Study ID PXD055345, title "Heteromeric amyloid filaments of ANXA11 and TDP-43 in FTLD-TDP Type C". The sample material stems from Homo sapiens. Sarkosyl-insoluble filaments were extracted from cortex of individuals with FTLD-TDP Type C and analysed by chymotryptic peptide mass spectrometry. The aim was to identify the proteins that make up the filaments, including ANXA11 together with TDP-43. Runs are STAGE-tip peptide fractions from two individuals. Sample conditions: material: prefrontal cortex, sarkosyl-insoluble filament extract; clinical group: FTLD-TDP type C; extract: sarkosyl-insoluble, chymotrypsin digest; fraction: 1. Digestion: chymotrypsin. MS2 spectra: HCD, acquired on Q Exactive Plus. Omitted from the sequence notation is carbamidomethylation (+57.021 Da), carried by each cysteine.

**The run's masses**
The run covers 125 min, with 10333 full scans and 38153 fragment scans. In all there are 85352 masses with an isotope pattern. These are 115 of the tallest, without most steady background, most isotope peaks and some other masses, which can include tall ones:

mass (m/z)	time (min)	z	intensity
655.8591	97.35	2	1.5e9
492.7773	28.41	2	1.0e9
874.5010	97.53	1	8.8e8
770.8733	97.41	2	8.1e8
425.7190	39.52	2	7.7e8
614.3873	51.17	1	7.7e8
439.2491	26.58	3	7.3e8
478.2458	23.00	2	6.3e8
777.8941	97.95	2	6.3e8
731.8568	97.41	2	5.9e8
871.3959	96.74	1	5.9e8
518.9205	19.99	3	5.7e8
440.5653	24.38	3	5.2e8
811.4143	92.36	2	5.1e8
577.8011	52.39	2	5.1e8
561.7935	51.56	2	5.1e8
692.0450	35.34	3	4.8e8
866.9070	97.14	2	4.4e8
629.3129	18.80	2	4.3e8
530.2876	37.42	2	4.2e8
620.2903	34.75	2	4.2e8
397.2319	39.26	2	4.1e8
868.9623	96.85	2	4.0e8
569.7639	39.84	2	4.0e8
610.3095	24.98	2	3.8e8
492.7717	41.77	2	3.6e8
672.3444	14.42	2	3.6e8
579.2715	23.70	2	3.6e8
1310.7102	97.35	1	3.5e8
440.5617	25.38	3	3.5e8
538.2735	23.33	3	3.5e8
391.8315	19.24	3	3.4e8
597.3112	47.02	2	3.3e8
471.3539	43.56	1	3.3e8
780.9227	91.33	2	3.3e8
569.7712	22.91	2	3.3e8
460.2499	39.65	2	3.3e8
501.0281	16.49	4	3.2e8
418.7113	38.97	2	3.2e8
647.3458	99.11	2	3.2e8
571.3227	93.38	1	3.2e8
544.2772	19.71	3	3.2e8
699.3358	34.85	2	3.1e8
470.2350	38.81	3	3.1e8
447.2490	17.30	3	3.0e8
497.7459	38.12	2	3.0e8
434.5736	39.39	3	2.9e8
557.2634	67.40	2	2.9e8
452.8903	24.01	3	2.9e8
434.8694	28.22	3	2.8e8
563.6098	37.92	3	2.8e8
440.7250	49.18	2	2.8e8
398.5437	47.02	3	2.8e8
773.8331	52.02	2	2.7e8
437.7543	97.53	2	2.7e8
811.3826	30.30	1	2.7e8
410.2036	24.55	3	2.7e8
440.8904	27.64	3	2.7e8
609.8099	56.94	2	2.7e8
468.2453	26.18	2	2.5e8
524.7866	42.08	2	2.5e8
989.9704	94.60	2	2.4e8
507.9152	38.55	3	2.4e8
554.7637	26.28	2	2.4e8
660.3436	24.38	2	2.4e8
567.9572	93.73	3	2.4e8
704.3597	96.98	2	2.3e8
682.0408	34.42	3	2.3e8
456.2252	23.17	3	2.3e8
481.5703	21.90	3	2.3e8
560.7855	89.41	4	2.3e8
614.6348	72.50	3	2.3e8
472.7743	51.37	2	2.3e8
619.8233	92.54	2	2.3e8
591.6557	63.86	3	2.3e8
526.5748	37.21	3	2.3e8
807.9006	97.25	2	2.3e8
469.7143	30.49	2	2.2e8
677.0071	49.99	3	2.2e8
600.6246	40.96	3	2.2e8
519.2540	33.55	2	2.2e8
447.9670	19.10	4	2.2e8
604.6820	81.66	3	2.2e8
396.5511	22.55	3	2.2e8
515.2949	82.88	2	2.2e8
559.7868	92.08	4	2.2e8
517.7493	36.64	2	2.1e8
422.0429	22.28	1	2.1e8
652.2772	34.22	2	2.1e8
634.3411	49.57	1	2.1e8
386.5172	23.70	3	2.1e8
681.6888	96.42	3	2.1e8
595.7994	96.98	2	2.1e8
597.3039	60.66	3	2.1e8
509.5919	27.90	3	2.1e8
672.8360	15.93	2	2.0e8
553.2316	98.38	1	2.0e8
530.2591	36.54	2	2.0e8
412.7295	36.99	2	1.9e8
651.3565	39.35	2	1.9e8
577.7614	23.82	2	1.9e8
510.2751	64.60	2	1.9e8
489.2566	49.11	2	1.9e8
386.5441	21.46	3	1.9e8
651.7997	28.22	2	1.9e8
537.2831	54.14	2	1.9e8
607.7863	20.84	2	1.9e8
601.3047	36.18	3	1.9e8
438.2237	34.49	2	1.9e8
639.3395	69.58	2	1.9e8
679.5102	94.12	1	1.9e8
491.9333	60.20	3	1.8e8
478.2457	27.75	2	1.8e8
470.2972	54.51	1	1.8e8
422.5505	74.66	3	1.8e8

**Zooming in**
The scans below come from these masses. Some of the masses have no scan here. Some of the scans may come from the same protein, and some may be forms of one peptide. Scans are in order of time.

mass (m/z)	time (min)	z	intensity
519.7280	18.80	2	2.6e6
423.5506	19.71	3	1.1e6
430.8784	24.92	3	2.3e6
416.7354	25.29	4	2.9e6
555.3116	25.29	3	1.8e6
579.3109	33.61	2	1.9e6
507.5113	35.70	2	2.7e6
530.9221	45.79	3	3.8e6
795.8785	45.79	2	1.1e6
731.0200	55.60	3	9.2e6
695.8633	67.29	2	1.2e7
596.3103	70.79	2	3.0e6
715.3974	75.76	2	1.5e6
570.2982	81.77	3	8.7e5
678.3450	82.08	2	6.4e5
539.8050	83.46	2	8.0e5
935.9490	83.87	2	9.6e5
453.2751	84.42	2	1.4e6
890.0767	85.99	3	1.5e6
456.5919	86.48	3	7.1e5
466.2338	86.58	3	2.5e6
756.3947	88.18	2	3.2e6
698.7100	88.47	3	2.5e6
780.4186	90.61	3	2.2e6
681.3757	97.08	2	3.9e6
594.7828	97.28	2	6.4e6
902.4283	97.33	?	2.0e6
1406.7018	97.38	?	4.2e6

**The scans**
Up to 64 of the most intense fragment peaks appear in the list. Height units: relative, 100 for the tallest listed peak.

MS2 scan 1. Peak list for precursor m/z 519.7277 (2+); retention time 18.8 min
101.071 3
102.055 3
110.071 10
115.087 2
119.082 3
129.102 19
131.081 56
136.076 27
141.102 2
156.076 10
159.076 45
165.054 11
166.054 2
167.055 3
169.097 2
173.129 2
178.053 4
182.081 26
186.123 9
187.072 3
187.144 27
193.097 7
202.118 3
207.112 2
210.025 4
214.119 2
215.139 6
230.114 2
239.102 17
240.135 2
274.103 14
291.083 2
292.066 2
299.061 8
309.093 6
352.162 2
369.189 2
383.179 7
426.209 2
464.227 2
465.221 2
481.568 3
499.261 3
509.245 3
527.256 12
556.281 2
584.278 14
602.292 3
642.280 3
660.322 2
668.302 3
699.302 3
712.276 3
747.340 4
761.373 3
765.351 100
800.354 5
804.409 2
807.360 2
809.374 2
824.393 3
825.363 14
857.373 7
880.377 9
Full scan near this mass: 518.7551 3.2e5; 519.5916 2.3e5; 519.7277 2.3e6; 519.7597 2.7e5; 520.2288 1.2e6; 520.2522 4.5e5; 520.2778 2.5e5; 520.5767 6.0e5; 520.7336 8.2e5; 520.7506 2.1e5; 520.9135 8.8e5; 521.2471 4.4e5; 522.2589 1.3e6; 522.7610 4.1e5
Labelled peaks:
y7	765.351
a2	131.081
b2	159.076
immonium Y	136.076
y1	182.081
y2	239.102
internal-PRDGTG	584.278
b3	274.103
b5	527.256
y8	880.377
b9	857.373
y7++	383.179
b8	800.354
y7-H2O	747.340
b7	699.302
b6	642.280
a5	499.261
y6	668.302
internal-AD	187.072
b5-H2O	509.245
internal-DPR	369.189
internal-PRDG	426.209
Interpretation: SADPRDGTGY, probability 0.99
From: Glutathione S-transferase LANCL1 (LANCL1, O43813)

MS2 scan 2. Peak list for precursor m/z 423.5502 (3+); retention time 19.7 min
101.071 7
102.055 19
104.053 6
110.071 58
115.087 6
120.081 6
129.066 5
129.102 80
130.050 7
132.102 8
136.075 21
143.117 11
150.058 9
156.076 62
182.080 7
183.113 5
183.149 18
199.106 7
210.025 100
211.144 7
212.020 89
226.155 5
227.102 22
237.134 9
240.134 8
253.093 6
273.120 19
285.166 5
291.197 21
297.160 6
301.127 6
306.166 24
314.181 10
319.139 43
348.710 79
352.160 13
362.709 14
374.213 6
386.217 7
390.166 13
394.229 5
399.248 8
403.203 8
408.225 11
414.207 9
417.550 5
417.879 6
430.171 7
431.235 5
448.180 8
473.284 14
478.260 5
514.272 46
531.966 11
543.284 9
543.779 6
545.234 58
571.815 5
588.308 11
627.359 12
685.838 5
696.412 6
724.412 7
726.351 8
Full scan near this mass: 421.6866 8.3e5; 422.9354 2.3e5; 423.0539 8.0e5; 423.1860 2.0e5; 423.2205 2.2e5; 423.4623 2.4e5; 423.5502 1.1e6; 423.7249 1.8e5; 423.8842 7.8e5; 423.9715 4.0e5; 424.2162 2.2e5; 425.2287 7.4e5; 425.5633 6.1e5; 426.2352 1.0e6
Labelled peaks:
y1	156.076
immonium H	110.071
y4	545.234
b5	514.272
y2	319.139
b6++	306.166
immonium Y	136.075
y4++	273.120
immonium E	102.055
b7++	362.709
internal-PEY	390.166
internal-GRGK	399.248
y3	448.180
y3-H2O	430.171
b7	724.412
y2-H2O	301.127
precursor-NH3+++	417.879
b6-H2O++	297.160
a7	696.412
precursor-H2O+++	417.550
Interpretation: DGRGKPLPEYH, probability 0.99
From: DNA-dependent protein kinase catalytic subunit (PRKDC, P78527)

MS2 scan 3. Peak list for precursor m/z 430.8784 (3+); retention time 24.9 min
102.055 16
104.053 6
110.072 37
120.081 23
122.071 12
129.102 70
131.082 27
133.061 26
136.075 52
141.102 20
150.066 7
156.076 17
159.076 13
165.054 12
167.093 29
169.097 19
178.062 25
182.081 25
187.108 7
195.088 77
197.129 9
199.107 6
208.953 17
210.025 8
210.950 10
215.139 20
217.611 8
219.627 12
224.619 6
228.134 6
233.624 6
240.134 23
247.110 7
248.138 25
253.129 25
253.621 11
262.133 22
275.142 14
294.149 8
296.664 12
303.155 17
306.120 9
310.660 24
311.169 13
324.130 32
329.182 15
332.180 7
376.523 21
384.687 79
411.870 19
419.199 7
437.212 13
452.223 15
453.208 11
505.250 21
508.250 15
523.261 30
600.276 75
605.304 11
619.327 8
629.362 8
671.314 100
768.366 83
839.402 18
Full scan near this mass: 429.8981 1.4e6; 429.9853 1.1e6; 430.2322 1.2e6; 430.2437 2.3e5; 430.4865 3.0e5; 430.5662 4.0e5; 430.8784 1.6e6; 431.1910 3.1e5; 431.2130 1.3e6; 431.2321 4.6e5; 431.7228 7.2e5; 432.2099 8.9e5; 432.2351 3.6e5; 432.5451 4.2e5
Labelled peaks:
y5	671.314
y6	768.366
y6++	384.687
b2	195.088
y4	600.276
immonium Y	136.075
immonium H	110.072
b3	324.130
b5	523.261
a2	167.093
y1	182.081
b5-H2O++	253.129
b6++	310.660
immonium F	120.081
internal-APA	240.134
b5++	262.133
b5-H2O	505.250
internal-AP-CO	141.102
internal-AP	169.097
y10+++	411.870
y7	839.402
immonium E	102.055
internal-EKA	329.182
b4	452.223
internal-EKA-H2O	311.169
y3	453.208
b5-NH3++	253.621
b3-H2O	306.120
b4-H2O++	217.611
internal-FRD	419.199
Interpretation: GHEKAPAFRDY, probability 0.99
From: DNA-dependent protein kinase catalytic subunit (PRKDC, P78527)

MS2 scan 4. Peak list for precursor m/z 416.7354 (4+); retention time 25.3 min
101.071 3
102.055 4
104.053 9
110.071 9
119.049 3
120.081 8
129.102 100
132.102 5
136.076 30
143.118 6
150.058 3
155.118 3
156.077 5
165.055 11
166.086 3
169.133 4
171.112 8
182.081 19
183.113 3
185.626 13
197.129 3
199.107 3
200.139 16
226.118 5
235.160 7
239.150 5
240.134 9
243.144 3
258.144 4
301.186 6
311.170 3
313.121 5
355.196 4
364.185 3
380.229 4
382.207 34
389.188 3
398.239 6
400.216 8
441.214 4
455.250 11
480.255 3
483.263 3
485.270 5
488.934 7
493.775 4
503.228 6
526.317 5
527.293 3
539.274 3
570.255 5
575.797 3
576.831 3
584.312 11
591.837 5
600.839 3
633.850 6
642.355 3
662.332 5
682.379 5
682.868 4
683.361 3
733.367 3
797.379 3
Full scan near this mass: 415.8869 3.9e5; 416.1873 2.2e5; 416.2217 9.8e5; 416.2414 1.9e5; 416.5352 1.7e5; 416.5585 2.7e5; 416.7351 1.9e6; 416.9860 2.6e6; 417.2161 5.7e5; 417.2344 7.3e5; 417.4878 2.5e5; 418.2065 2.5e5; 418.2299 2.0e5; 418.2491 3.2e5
Labelled peaks:
immonium Y	136.076
y1	182.081
b2	200.139
y9++	584.312
y11+++	455.250
immonium M	104.053
y12+++	488.934
b4	398.239
y10++	633.850
b3	301.186
y2	313.121
y4	570.255
internal-KNIE	485.270
y11++	682.379
y3	441.214
immonium E	102.055
b4-H2O	380.229
internal-PVN	311.170
b2-NH3	183.113
y6	797.379
y9-NH3++	575.797
y8++	527.293
Interpretation: AKTPVNKKNIEKMY, probability 0.99
From: DNA-dependent protein kinase catalytic subunit (PRKDC, P78527)

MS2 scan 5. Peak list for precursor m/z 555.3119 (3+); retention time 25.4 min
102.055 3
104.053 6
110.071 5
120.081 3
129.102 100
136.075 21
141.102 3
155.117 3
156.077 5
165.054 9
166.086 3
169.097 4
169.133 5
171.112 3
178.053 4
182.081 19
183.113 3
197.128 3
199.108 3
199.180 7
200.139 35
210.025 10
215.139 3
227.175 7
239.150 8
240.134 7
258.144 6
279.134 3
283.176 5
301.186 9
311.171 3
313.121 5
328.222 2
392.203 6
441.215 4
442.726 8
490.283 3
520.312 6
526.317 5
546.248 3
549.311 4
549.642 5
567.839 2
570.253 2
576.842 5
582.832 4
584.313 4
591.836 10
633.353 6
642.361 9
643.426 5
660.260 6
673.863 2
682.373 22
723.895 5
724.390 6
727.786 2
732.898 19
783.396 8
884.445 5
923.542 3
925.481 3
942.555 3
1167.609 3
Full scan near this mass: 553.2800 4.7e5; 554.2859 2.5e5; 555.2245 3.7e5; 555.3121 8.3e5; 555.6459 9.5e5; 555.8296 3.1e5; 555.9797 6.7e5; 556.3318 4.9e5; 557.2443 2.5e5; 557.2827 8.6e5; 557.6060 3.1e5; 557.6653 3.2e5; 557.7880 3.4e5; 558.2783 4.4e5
Same neutral mass as scan 4, at another charge and at about the same time. Shared peaks include that scan's b2, b3, y1, y2, y3, y4, y9++ and y11++.
Labelled peaks:
b2	200.139
y11++	682.373
immonium Y	136.075
y1	182.081
y12++	732.898
b3	301.186
immonium M	104.053
y12-NH3++	724.390
precursor-NH3+++	549.642
y12-H2O++	723.895
y2	313.121
b3-H2O	283.176
y3	441.215
precursor-H2O+++	549.311
y9++	584.313
b2-NH3	183.113
y7	925.481
immonium E	102.055
y9	1167.609
internal-PVN	311.171
y11-NH3++	673.863
y4	570.253
Interpretation: AKTPVNKKNIEKMY, probability 0.99
From: DNA-dependent protein kinase catalytic subunit (PRKDC, P78527)

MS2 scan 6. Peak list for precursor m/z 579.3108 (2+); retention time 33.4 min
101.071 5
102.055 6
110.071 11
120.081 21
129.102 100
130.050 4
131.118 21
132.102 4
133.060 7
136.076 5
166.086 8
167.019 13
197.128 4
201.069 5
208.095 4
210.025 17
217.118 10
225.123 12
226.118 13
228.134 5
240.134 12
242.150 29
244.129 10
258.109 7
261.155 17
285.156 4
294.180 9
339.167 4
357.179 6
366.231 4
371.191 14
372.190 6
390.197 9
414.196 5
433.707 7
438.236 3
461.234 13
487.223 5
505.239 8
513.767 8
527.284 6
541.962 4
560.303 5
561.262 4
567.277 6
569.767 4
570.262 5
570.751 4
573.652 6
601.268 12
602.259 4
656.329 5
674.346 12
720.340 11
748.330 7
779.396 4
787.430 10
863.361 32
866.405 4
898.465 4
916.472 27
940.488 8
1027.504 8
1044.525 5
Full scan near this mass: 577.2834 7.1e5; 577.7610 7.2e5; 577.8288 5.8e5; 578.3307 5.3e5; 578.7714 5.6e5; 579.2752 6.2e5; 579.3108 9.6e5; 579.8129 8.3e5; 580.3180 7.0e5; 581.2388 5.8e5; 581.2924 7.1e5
Labelled peaks:
b2	242.150
y8	916.472
y2	261.155
b3	371.191
y4	461.234
b2-NH3	225.123
y6	674.346
y2-NH3	244.129
y7	787.430
y3	390.197
y9-NH3	1027.504
y9-H2O++	513.767
y1	133.060
immonium E	102.055
internal-EIN	357.179
y3-H2O	372.190
y5	560.303
y6-H2O	656.329
y9	1044.525
immonium Q	101.071
internal-NVAE	414.196
y8-H2O	898.465
internal-EIN-H2O	339.167
internal-NVA	285.156
Interpretation: IQEINVAEKN, probability 0.99
From: DNA-dependent protein kinase catalytic subunit (PRKDC, P78527)

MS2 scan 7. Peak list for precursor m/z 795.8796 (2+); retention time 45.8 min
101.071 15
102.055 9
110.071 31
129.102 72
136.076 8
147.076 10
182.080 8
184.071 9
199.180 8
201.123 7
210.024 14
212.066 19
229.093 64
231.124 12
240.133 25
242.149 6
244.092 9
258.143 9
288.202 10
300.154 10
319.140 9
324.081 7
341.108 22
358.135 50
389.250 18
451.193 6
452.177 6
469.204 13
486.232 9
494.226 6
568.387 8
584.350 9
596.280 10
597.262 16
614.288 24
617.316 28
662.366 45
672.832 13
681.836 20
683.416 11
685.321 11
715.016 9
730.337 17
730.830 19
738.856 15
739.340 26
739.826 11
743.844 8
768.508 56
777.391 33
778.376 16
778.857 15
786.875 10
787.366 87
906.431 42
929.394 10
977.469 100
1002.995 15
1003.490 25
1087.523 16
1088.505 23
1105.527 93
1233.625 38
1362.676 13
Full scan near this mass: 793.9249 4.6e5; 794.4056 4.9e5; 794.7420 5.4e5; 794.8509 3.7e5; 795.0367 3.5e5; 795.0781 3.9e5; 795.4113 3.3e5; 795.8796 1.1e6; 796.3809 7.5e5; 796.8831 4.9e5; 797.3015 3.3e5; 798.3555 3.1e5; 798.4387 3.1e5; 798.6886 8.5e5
Labelled peaks:
y8	977.469
y9	1105.527
precursor-NH3++	787.366
b2	229.093
b3	358.135
y5	662.366
y7	906.431
y10	1233.625
y6	777.391
y10++	617.316
internal-EK-H2O	240.133
b5	614.288
y9-NH3	1088.505
b3-NH3	341.108
y11++	681.836
b2-NH3	212.066
y3	389.250
b12++	730.337
y9-H2O	1087.523
b5-NH3	597.262
y12++	738.856
immonium Q	101.071
y11	1362.676
y11-H2O++	672.832
b4-NH3	469.204
b6	685.321
y2	288.202
precursor-H2O++	786.875
b8	929.394
b5-H2O	596.280
internal-NE	244.092
immonium E	102.055
b4	486.232
internal-EK	258.143
Interpretation: NNEKQAEDCITRL, probability 0.99
From: Glutathione S-transferase LANCL1 (LANCL1, O43813)

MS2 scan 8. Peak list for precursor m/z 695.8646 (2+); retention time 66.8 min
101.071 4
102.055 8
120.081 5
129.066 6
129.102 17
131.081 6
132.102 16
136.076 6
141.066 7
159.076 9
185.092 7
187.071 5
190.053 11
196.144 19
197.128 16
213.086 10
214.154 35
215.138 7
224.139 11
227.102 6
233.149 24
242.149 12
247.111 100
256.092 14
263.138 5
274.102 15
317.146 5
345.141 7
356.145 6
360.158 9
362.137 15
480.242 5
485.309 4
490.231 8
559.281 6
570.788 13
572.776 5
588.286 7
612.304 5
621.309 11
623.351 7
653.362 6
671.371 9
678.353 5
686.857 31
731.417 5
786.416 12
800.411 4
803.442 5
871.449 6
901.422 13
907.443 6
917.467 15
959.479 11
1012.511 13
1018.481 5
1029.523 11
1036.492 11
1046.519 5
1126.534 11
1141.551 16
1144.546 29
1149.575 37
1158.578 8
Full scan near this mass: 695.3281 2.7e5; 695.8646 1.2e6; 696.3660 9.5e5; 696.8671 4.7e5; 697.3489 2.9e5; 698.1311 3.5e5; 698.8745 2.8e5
Labelled peaks:
y9	1149.575
a2	214.154
precursor-H2O++	686.857
y2	233.149
b9-NH3	1141.551
y1	132.102
b9-H2O++	570.788
b8-NH3	1012.511
b2	242.149
b6-NH3	786.416
b10-H2O++	621.309
y8	1036.492
b2-H2O	224.139
immonium E	102.055
b9	1158.578
b5-NH3	623.351
y2-H2O	215.138
y5	588.286
immonium Y	136.076
internal-PEE	356.145
y7	907.443
internal-PE	227.102
y8-H2O	1018.481
b6	803.442
a1	101.071
Interpretation: QIIERYPEETL, probability 0.99
From: DNA-dependent protein kinase catalytic subunit (PRKDC, P78527)

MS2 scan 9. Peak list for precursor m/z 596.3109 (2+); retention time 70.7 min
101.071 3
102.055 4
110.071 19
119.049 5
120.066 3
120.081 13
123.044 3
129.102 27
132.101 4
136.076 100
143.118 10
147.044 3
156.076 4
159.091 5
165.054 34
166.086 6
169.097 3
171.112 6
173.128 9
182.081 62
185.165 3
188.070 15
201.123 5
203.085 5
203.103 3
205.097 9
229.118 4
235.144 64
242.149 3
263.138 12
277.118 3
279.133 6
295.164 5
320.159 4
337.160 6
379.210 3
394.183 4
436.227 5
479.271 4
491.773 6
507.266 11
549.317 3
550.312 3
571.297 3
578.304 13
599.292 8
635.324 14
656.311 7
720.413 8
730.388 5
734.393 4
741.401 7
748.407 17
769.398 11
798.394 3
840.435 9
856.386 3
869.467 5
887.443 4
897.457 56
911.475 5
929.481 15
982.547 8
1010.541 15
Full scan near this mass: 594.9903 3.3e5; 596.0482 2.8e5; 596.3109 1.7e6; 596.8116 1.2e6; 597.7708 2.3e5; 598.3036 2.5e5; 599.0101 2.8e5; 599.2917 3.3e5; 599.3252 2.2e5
Labelled peaks:
immonium Y	136.076
a2	235.144
y1	182.081
b10	897.457
immonium H	110.071
b11	1010.541
y10	929.481
b2	263.138
b8	769.398
internal-GL-CO	143.118
b9	840.435
a11	982.547
b6	599.292
b7	656.311
a8	741.401
internal-GL	171.112
internal-GAAH	337.160
a10	869.467
y2	295.164
y7	730.388
b3	320.159
internal-GLA	242.149
internal-AHGL	379.210
a6	571.297
Interpretation: YVGAAHGLAGIY, probability 0.99
From: Glutathione S-transferase LANCL1 (LANCL1, O43813)

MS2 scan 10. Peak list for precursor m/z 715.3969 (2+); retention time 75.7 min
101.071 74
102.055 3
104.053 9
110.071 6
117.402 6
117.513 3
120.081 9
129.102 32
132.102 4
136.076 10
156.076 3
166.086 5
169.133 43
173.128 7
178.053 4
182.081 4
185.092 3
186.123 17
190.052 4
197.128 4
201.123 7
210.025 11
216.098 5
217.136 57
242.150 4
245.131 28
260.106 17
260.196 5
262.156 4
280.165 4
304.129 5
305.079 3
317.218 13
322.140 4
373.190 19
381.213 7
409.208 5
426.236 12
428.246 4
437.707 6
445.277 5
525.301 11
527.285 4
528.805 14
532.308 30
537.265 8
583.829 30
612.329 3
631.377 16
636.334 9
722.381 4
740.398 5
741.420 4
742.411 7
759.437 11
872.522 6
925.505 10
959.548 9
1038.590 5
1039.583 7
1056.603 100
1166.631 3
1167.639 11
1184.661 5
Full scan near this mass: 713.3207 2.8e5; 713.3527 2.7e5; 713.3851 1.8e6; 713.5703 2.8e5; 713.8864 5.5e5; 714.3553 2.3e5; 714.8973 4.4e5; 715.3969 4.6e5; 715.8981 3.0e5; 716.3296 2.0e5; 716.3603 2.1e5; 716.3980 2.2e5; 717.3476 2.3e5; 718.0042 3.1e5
Labelled peaks:
y10	1056.603
immonium Q	101.071
a2	217.136
y11-H2O++	583.829
y5	532.308
b2	245.131
b3	373.190
internal-MQ	260.106
internal-GK	186.123
y6	631.377
y10++	528.805
y3	317.218
internal-QPSL	426.236
y11-NH3	1167.639
internal-PSLQV	525.301
y7	759.437
immonium M	104.053
y9	959.548
internal-SL-CO	173.128
internal-SL	201.123
y10-NH3	1039.583
y7-NH3	742.411
y8	872.522
internal-SQ	216.098
y10-H2O	1038.590
y4	445.277
y11	1184.661
y2	260.196
y1	132.102
internal-LQ	242.150
y7-H2O	741.420
y4-NH3	428.246
internal-PS	185.092
Interpretation: LMQPSLQVSQGKL with an M+1 precursor, probability 0.99
From: Glutathione S-transferase LANCL1 (LANCL1, O43813)

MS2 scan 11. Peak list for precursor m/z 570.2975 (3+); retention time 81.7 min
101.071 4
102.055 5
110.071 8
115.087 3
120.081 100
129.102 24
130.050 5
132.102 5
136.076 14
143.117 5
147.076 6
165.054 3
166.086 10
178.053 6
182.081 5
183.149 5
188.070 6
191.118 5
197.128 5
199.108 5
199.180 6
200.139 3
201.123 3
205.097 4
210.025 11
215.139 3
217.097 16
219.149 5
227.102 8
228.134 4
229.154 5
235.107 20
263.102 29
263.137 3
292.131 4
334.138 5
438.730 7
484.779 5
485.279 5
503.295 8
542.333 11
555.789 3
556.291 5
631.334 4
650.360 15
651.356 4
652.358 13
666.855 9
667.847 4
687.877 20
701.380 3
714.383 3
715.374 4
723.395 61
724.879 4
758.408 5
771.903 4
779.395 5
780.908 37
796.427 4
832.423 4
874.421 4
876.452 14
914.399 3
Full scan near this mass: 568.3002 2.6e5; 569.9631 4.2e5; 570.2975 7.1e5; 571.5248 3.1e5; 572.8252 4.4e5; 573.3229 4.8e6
Labelled peaks:
immonium F	120.081
y13++	723.395
y14++	780.908
b2	263.102
a2	235.107
y12++	687.877
y5	650.360
y7	876.452
y11++	652.358
y4	503.295
internal-PE	227.102
y7++	438.730
y4-H2O	485.279
y6	779.395
y1	132.102
internal-TP	199.108
immonium E	102.055
b3	334.138
internal-LT-H2O	197.128
immonium Q	101.071
y14-H2O++	771.903
b8	832.423
y13-H2O++	714.383
internal-LT	215.139
Interpretation: FDAAGRLTPEFSQRL with an M+1 precursor, probability 0.99
From: Glutathione S-transferase LANCL1 (LANCL1, O43813)

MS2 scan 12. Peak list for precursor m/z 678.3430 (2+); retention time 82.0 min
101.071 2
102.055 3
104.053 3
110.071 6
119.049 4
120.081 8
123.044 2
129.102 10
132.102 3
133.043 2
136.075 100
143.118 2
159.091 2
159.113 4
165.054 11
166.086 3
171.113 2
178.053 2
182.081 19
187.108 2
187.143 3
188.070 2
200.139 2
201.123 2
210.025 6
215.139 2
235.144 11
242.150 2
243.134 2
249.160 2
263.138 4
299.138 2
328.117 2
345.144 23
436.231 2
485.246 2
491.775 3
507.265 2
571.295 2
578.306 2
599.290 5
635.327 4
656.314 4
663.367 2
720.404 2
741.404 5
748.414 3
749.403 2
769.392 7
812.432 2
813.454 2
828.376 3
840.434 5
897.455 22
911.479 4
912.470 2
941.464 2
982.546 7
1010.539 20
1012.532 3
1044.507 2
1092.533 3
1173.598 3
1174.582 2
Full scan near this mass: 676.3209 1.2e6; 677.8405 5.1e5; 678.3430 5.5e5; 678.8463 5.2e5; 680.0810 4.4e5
Labelled peaks:
immonium Y	136.075
y2	345.144
b10	897.455
b11	1010.539
y1	182.081
a2	235.144
a11	982.546
b8	769.392
immonium H	110.071
b9	840.434
a8	741.404
b6	599.290
b2	263.138
b7	656.314
b12	1173.598
y11	1092.533
a6	571.295
internal-GL-CO	143.118
internal-GL	171.113
internal-GLA	242.150
Interpretation: YVGAAHGLAGIYY with an M+1 precursor, probability 0.99
From: Glutathione S-transferase LANCL1 (LANCL1, O43813)

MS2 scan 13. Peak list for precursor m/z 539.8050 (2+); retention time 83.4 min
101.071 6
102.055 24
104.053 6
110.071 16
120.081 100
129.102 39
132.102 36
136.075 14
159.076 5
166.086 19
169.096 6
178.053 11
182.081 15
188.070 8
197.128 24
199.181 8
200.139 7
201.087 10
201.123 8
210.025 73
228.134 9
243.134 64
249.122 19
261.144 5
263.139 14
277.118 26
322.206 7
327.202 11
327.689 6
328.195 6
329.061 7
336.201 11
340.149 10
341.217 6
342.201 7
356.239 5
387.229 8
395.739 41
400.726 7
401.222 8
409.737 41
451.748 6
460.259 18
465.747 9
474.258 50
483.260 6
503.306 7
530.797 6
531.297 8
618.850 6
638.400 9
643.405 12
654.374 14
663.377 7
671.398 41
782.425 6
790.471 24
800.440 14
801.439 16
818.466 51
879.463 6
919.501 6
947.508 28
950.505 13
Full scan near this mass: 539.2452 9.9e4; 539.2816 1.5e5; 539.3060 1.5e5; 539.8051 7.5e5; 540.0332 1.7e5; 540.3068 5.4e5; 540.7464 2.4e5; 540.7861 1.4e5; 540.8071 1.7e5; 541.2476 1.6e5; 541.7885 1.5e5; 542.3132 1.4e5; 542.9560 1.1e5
Labelled peaks:
immonium F	120.081
y2-H2O	243.134
b7	818.466
b8++	474.258
b6	671.398
b7++	409.737
y1	132.102
b8	947.508
internal-FE	277.118
immonium E	102.055
a7	790.471
internal-FE-CO	249.122
b7-NH3	801.439
b6-NH3	654.374
y8	950.505
a6	643.405
b6++	336.201
b8-NH3++	465.747
precursor-NH3++	531.297
b7-NH3++	401.222
b2	200.139
b4	503.306
internal-PA	169.096
y7	879.463
b6-NH3++	327.689
precursor-H2O++	530.797
b3	356.239
y2	261.144
Interpretation: KARFPAFEL, probability 0.99
From: Glutathione S-transferase LANCL1 (LANCL1, O43813)

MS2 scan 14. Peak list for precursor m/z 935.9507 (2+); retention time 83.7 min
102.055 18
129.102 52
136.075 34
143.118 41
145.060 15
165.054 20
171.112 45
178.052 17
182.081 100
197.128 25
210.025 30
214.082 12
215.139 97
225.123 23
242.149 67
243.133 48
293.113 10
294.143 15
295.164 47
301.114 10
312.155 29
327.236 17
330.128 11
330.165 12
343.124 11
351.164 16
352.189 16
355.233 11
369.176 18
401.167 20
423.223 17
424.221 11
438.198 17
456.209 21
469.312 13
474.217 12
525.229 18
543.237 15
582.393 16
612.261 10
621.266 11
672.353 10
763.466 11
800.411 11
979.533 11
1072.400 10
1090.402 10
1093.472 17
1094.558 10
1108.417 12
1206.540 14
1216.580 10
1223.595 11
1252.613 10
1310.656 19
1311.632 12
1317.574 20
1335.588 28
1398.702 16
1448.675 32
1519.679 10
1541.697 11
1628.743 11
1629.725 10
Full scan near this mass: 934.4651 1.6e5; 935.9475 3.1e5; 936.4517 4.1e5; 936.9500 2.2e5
Labelled peaks:
y1	182.081
a2	215.139
internal-IAG	242.149
b2	243.133
y2	295.164
internal-GL	171.112
internal-GL-CO	143.118
immonium Y	136.075
b14	1448.675
b3-H2O	312.155
b13	1335.588
b2-H2O	225.123
b5-H2O	456.209
b13-H2O	1317.574
y12	1310.656
a1	102.055
b4-H2O	369.176
y4	423.223
y3	352.189
internal-SG	145.060
b6-H2O	543.237
b11	1108.417
b5	474.217
b3	330.165
internal-IAGL	355.233
y9	979.533
y11	1223.595
y16	1628.743
y7	763.466
y10	1094.558
b11-H2O	1090.402
Interpretation: ELSGSSSEDSEKVIAGLY, probability 0.99
From: DNA-dependent protein kinase catalytic subunit (PRKDC, P78527)

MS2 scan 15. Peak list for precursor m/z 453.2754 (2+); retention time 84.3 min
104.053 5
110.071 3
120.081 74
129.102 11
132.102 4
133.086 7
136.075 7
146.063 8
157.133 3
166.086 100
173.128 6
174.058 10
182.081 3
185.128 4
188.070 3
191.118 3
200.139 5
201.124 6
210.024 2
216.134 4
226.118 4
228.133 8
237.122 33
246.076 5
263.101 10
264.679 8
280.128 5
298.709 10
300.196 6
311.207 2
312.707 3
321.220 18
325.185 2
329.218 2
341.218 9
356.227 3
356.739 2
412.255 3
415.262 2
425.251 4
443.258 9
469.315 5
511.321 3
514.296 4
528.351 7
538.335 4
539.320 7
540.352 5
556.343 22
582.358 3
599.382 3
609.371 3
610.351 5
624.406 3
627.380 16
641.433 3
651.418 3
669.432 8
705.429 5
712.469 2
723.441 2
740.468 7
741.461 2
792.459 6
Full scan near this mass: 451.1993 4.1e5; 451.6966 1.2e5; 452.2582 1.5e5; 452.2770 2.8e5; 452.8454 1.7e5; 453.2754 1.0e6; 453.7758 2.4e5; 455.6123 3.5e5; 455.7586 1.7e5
Labelled peaks:
y1	166.086
immonium F	120.081
y2	237.122
b5	556.343
b4	443.258
internal-NIL	341.218
internal-NI	228.133
b6	669.432
b7	740.468
b5-NH3	539.320
a5	528.351
a2	173.128
b2	201.124
y7	792.459
y6	705.429
internal-KNIL	469.315
internal-NI-CO	200.139
internal-LA	185.128
b5-H2O	538.335
internal-SK	216.134
b4-H2O	425.251
a6	641.433
b6-H2O	651.418
internal-NILA	412.255
internal-LA-CO	157.133
internal-KNI	356.227
b3	329.218
b7-NH3	723.441
b3-H2O	311.207
a7	712.469
a4	415.262
Interpretation: LSKNILAF, probability 0.99
From: DNA-dependent protein kinase catalytic subunit (PRKDC, P78527)

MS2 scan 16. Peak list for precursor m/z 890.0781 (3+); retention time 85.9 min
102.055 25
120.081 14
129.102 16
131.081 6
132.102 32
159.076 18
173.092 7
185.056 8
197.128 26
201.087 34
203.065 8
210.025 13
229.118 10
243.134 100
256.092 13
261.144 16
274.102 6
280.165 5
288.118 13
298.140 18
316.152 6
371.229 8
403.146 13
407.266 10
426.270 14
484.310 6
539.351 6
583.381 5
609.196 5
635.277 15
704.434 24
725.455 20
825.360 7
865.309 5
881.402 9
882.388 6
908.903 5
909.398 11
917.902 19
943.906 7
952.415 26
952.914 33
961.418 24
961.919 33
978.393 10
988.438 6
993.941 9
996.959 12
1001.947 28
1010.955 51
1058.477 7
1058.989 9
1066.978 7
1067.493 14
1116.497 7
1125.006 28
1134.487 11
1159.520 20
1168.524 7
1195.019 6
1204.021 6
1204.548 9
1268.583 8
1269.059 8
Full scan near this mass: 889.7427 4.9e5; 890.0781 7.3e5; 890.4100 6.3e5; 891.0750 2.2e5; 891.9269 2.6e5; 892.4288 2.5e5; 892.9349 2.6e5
Labelled peaks:
y2-H2O	243.134
b17++	1010.955
internal-AE	201.087
b16-NH3++	952.914
b16++ iso1	961.919
y1	132.102
b17-H2O++	1001.947
b19++	1125.006
b16-H2O++	952.415
immonium E	102.055
b16++	961.418
b20-H2O++	1159.520
b15++	917.902
a2	159.076
internal-IDS-H2O	298.140
y2	261.144
b18++	1067.493
immonium F	120.081
internal-DSA-H2O	256.092
internal-SAE	288.118
internal-DSAE	403.146
b15-NH3++	909.398
b9	1134.487
internal-ID	229.118
b8	978.393
b18-NH3++	1058.989
internal-DS-H2O	185.056
internal-DS	203.065
internal-ASVI	371.229
b20++	1168.524
b13++	825.360
b18-H2O++	1058.477
internal-AE-CO	173.092
b9-H2O	1116.497
internal-IDS	316.152
b14++	882.388
internal-DSA	274.102
b21-H2O++	1195.019
b15-H2O++	908.903
b5	609.196
b7	865.309
Interpretation: ADFCDQQLRKEEENASVIDSAEL with an M+1 precursor, probability 0.99
From: DNA-dependent protein kinase catalytic subunit (PRKDC, P78527)

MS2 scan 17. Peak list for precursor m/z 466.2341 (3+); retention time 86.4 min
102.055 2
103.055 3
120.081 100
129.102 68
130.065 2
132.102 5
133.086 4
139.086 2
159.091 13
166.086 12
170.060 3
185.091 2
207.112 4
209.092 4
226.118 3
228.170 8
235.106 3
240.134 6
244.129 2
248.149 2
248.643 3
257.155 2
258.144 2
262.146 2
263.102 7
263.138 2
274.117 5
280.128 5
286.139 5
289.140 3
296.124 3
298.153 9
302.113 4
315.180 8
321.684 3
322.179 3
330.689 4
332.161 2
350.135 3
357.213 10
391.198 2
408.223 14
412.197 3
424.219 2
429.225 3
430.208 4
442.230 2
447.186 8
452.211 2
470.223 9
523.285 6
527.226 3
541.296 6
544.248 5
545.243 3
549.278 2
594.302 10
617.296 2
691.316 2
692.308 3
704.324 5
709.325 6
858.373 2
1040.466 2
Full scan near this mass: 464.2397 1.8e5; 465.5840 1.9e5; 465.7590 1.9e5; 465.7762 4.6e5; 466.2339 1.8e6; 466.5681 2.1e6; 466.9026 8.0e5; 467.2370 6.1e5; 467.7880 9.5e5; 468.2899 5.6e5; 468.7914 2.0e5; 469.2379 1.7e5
Labelled peaks:
immonium F	120.081
y3	408.223
immonium W	159.091
y1	166.086
b3	357.213
y4	594.302
b2	228.170
internal-WK	315.180
internal-PSFD	447.186
y2-NH3	263.102
y5	709.325
b5-H2O	523.285
internal-KE-H2O	240.134
b5	541.296
internal-DW-CO	274.117
y2	280.128
internal-DWKN	544.248
internal-SF-CO	207.112
internal-DWK	430.208
internal-DW	302.113
internal-SF	235.106
internal-WKN	429.225
y4-NH3++	289.140
y5-NH3	692.308
internal-SFD	350.135
internal-KEPS	442.230
y3-NH3	391.198
internal-KE	258.144
y5-H2O	691.316
b5-H2O++	262.146
internal-PSF	332.161
immonium E	102.055
internal-PS	185.091
Interpretation: VKEPSFDWKNF, probability 0.98
From: DNA-dependent protein kinase catalytic subunit (PRKDC, P78527)

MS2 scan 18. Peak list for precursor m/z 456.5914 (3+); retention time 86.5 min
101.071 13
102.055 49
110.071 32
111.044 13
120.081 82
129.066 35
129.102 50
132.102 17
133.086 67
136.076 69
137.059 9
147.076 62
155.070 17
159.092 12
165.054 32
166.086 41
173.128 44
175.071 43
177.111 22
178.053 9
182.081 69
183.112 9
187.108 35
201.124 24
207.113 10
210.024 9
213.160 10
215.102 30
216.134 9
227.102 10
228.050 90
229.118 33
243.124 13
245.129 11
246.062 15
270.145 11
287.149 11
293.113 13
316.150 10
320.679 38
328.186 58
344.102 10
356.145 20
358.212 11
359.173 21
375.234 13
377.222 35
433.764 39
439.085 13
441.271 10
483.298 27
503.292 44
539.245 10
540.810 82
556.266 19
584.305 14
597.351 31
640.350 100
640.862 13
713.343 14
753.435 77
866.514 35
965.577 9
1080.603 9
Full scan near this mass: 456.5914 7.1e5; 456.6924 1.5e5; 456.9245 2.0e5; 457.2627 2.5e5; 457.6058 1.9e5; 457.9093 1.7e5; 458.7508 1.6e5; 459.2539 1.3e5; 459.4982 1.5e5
Labelled peaks:
y5	640.350
y9++	540.810
y6	753.435
a2	147.076
internal-IDV	328.186
y4	503.292
b2	175.071
y7++	433.764
y5++	320.679
y7	866.514
y6++	377.222
immonium H	110.071
y10++	597.351
y8++	483.298
y1	132.102
immonium Q	101.071
y11++	640.862
y3	375.234
b3-H2O	270.145
y3-NH3	358.212
internal-IDVL	441.271
internal-SID	316.150
y8	965.577
y9	1080.603
Interpretation: SSIDVLLHQSRL, probability 0.99
From: DNA-dependent protein kinase catalytic subunit (PRKDC, P78527)

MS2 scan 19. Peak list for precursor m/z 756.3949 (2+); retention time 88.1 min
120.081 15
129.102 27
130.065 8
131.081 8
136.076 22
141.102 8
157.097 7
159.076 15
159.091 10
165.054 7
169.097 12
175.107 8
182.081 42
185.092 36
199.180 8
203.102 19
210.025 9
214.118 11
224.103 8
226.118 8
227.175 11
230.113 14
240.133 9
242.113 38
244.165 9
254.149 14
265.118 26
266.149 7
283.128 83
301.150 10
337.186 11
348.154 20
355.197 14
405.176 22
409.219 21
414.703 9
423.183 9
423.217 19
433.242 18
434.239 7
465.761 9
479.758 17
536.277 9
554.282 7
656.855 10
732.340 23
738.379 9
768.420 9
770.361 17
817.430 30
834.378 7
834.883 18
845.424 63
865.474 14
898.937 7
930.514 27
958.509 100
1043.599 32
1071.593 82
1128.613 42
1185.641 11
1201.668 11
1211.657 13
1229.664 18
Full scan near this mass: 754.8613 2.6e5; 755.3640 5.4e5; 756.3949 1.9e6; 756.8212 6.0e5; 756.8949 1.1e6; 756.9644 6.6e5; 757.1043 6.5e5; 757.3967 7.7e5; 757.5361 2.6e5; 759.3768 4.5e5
Labelled peaks:
b8	958.509
y2	283.128
b9	1071.593
b7	845.424
b10	1128.613
y1	182.081
internal-TT-H2O	185.092
a9	1043.599
a7	817.430
a8	930.514
y2-H2O	265.118
b6	732.340
immonium Y	136.076
internal-TT	203.102
b7++	423.217
b11	1229.664
b8++	479.758
internal-GT	159.076
immonium F	120.081
b11-H2O	1211.657
a11	1201.668
internal-IL	227.175
b12-H2O++	656.855
b7-NH3++	414.703
y4-H2O	423.183
internal-TT-CO	175.107
internal-GT-CO	131.081
internal-IL-CO	199.180
y5	554.282
Interpretation: AFRDQNILLGTTY, probability 0.99
From: DNA-dependent protein kinase catalytic subunit (PRKDC, P78527)

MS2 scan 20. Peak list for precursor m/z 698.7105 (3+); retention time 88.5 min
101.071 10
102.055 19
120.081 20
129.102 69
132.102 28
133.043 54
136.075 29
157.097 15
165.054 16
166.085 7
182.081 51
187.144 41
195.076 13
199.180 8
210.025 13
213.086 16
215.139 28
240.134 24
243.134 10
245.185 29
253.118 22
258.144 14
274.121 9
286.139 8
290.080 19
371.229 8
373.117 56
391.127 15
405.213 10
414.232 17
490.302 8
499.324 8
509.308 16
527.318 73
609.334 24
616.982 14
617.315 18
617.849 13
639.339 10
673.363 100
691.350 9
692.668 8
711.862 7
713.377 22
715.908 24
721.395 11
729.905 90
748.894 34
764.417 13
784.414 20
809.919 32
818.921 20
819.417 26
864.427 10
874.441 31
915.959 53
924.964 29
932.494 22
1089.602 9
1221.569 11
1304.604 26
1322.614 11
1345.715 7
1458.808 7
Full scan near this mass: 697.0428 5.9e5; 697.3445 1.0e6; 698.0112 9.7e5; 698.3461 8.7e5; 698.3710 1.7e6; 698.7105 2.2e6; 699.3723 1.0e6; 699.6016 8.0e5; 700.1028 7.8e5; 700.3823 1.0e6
Labelled peaks:
b12++	673.363
b13++	729.905
b5	527.318
a2	129.102
internal-CET-H2O	373.117
immonium C(cam)	133.043
b16-H2O++	915.959
internal-TI-CO	187.144
b14++	809.919
b15++	874.441
b16++	924.964
y2	245.185
internal-TI	215.139
y1	132.102
b11++	609.334
immonium E	102.055
internal-CE	290.080
b4	414.232
b5-H2O	509.308
internal-CET	391.127
b2	157.097
a3	258.144
b13-NH3++	721.395
immonium Q	101.071
b10	1089.602
internal-IC	274.121
internal-PQSHIQ	691.350
internal-EKI	371.229
b3	286.139
a5	499.324
b12	1345.715
b13	1458.808
Interpretation: GVEKIPQSHIQQICETIL with an M+1 precursor, probability 0.99
From: Glutathione S-transferase LANCL1 (LANCL1, O43813)

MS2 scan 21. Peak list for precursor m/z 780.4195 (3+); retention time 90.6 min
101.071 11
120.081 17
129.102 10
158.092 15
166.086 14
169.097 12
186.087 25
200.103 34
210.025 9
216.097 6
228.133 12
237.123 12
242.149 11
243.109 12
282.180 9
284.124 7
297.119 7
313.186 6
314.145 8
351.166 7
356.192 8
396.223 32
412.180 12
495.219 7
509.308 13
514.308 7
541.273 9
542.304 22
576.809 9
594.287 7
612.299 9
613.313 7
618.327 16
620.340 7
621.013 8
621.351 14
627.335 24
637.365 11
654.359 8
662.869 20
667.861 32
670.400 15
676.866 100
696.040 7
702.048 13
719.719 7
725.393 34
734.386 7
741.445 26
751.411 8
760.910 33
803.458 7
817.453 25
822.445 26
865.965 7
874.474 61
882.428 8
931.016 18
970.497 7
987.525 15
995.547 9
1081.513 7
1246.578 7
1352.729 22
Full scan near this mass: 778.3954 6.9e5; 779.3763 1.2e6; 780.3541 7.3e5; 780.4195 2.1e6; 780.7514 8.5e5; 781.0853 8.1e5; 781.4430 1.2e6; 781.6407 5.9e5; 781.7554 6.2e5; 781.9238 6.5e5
Labelled peaks:
b13++	676.866
b17++	874.474
b14++	725.393
b15++	760.910
b13-H2O++	667.861
internal-PALN	396.223
b16++	817.453
internal-NA	186.087
b12++	627.335
b13	1352.729
b5	542.304
b18++	931.016
immonium F	120.081
b12-H2O++	618.327
y9	987.525
b6	670.400
b3++	158.092
y1	166.086
internal-PALNL	509.308
internal-QN	243.109
internal-NI	228.133
internal-PGEQ	412.180
internal-AP	169.097
y2	237.123
internal-PALNLQ	637.365
immonium Q	101.071
internal-LQ	242.149
b11++	576.809
internal-PGEQTV	612.299
internal-PAL	282.180
internal-NLQ	356.192
internal-QNA	314.145
a5	514.308
y3	351.166
internal-PGE	284.124
y9-NH3	970.497
b17-NH3++	865.965
Interpretation: RASNIKAPGEQTVPALNLQNAF, probability 0.99
From: FACT complex subunit SPT16 (SUPT16H, Q9Y5B9)

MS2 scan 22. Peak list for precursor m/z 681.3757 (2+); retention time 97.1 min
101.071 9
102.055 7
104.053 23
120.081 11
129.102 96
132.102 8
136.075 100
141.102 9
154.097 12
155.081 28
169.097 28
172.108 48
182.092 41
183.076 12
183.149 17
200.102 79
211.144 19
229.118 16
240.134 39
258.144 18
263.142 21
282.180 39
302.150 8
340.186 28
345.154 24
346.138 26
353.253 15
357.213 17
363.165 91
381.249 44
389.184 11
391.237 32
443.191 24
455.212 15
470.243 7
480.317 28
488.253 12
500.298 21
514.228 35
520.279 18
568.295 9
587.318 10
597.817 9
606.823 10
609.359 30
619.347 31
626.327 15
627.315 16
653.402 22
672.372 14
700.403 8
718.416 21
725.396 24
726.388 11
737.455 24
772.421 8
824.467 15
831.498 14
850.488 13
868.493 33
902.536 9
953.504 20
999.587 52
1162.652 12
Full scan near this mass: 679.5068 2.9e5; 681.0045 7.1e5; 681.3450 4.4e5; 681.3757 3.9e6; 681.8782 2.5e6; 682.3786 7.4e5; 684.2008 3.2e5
Labelled peaks:
immonium Y	136.075
b3	363.165
b2	200.102
y9	999.587
a2	172.108
internal-PALV	381.249
b2-H2O	182.092
internal-PAL	282.180
internal-EK-H2O	240.134
b5-NH3	514.228
y3	391.237
y5	619.347
internal-PALVVE	609.359
internal-PA	169.097
internal-PALVV	480.317
b3-NH3	346.138
b3-H2O	345.154
b4-NH3	443.191
b7-H2O	725.396
immonium M	104.053
y2	263.142
y9++	500.298
y6	718.416
b9-H2O	953.504
y4	520.279
internal-EK	258.144
internal-VEK	357.213
b6-NH3	627.315
internal-VE	229.118
b8-H2O	824.467
b6-H2O	626.327
precursor-H2O++	672.372
y7	831.498
y10	1162.652
internal-VEKM	488.253
b2-NH3	183.076
b7-NH3	726.388
internal-EKM	389.184
b11-H2O++	606.823
a1	101.071
internal-PA-CO	141.102
y8	902.536
y1	132.102
y6-H2O	700.403
immonium E	102.055
Interpretation: QAYPALVVEKML, probability 0.99
From: DNA-dependent protein kinase catalytic subunit (PRKDC, P78527)

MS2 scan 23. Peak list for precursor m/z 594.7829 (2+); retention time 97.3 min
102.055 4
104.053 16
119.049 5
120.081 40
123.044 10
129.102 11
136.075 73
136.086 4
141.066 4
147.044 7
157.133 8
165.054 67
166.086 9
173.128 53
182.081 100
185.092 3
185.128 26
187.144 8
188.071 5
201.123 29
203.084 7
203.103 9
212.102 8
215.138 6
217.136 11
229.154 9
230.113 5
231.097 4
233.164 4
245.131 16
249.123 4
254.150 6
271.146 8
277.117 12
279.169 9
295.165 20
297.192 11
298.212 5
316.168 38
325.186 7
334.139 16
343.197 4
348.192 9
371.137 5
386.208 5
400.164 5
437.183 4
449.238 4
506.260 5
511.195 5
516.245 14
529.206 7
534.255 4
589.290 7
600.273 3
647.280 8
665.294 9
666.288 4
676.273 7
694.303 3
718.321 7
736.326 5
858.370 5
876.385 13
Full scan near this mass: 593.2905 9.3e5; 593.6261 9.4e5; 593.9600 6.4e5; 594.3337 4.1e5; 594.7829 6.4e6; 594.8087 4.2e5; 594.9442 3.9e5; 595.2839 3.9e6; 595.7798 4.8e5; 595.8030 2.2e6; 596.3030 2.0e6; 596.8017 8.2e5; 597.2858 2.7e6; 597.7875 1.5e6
Labelled peaks:
y1	182.081
immonium Y	136.075
a2	173.128
immonium F	120.081
b2	201.123
y2	295.165
internal-FEG	334.139
immonium M	104.053
b5-H2O	516.245
b9-H2O	876.385
internal-FE	277.117
b6	665.294
b3	348.192
internal-AGT-H2O	212.102
b6-H2O	647.280
internal-TI-CO	187.144
b7-H2O	718.321
internal-MA	203.084
internal-TI	215.138
internal-AGT	230.113
y5-H2O	506.260
b7	736.326
b5	534.255
internal-AGTI	343.197
immonium E	102.055
internal-FE-CO	249.123
Interpretation: SLFEGMAGTIY, probability 0.99
From: Glutathione S-transferase LANCL1 (LANCL1, O43813)

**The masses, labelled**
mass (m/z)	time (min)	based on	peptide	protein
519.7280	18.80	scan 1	SADPRDGTGY	LANCL1
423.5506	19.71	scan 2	DGRGKPLPEYH	PRKDC
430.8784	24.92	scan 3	GHEKAPAFRDY	PRKDC
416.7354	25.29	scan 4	AKTPVNKKNIEKMY	PRKDC
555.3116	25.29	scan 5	AKTPVNKKNIEKMY	PRKDC
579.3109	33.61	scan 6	IQEINVAEKN	PRKDC
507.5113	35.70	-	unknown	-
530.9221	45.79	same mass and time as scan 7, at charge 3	NNEKQAEDCITRL	LANCL1
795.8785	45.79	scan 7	NNEKQAEDCITRL	LANCL1
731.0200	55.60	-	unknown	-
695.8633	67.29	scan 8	QIIERYPEETL	PRKDC
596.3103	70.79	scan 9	YVGAAHGLAGIY	LANCL1
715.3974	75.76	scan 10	LMQPSLQVSQGKL with an M+1 precursor	LANCL1
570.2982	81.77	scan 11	FDAAGRLTPEFSQRL with an M+1 precursor	LANCL1
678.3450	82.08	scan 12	YVGAAHGLAGIYY with an M+1 precursor	LANCL1
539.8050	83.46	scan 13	KARFPAFEL	LANCL1
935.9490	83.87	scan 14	ELSGSSSEDSEKVIAGLY	PRKDC
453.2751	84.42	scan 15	LSKNILAF	PRKDC
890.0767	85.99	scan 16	ADFCDQQLRKEEENASVIDSAEL with an M+1 precursor	PRKDC
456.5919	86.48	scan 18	SSIDVLLHQSRL	PRKDC
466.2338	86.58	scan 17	VKEPSFDWKNF	PRKDC
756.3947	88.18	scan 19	AFRDQNILLGTTY	PRKDC
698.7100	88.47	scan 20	GVEKIPQSHIQQICETIL with an M+1 precursor	LANCL1
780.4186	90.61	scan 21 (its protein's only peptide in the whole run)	RASNIKAPGEQTVPALNLQNAF	SUPT16H (rests on one peptide)
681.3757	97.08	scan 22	QAYPALVVEKML	PRKDC
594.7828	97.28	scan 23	SLFEGMAGTIY	LANCL1
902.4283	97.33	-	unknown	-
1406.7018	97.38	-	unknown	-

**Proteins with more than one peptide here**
- Scans 1, 7, 9, 10, 11, 12, 13, 20 and 23: 9 peptides of Glutathione S-transferase LANCL1 (LANCL1, O43813). These scans cover residues 22-36, 53-62, 125-137, 170-187, 214-226, 228-240, 371-381 and 391-399 of its 399 residues.
- Scans 2, 3, 4, 5, 6, 8, 14, 15, 16, 17, 18, 19 and 22: 12 peptides of DNA-dependent protein kinase catalytic subunit (PRKDC, P78527). These scans cover residues 3115-3126, 3316-3334, 3361-3378, 3417-3451, 3470-3480, 3597-3610, 3706-3716, 4006-4016, 4028-4037 and 4067-4077 of its 4128 residues.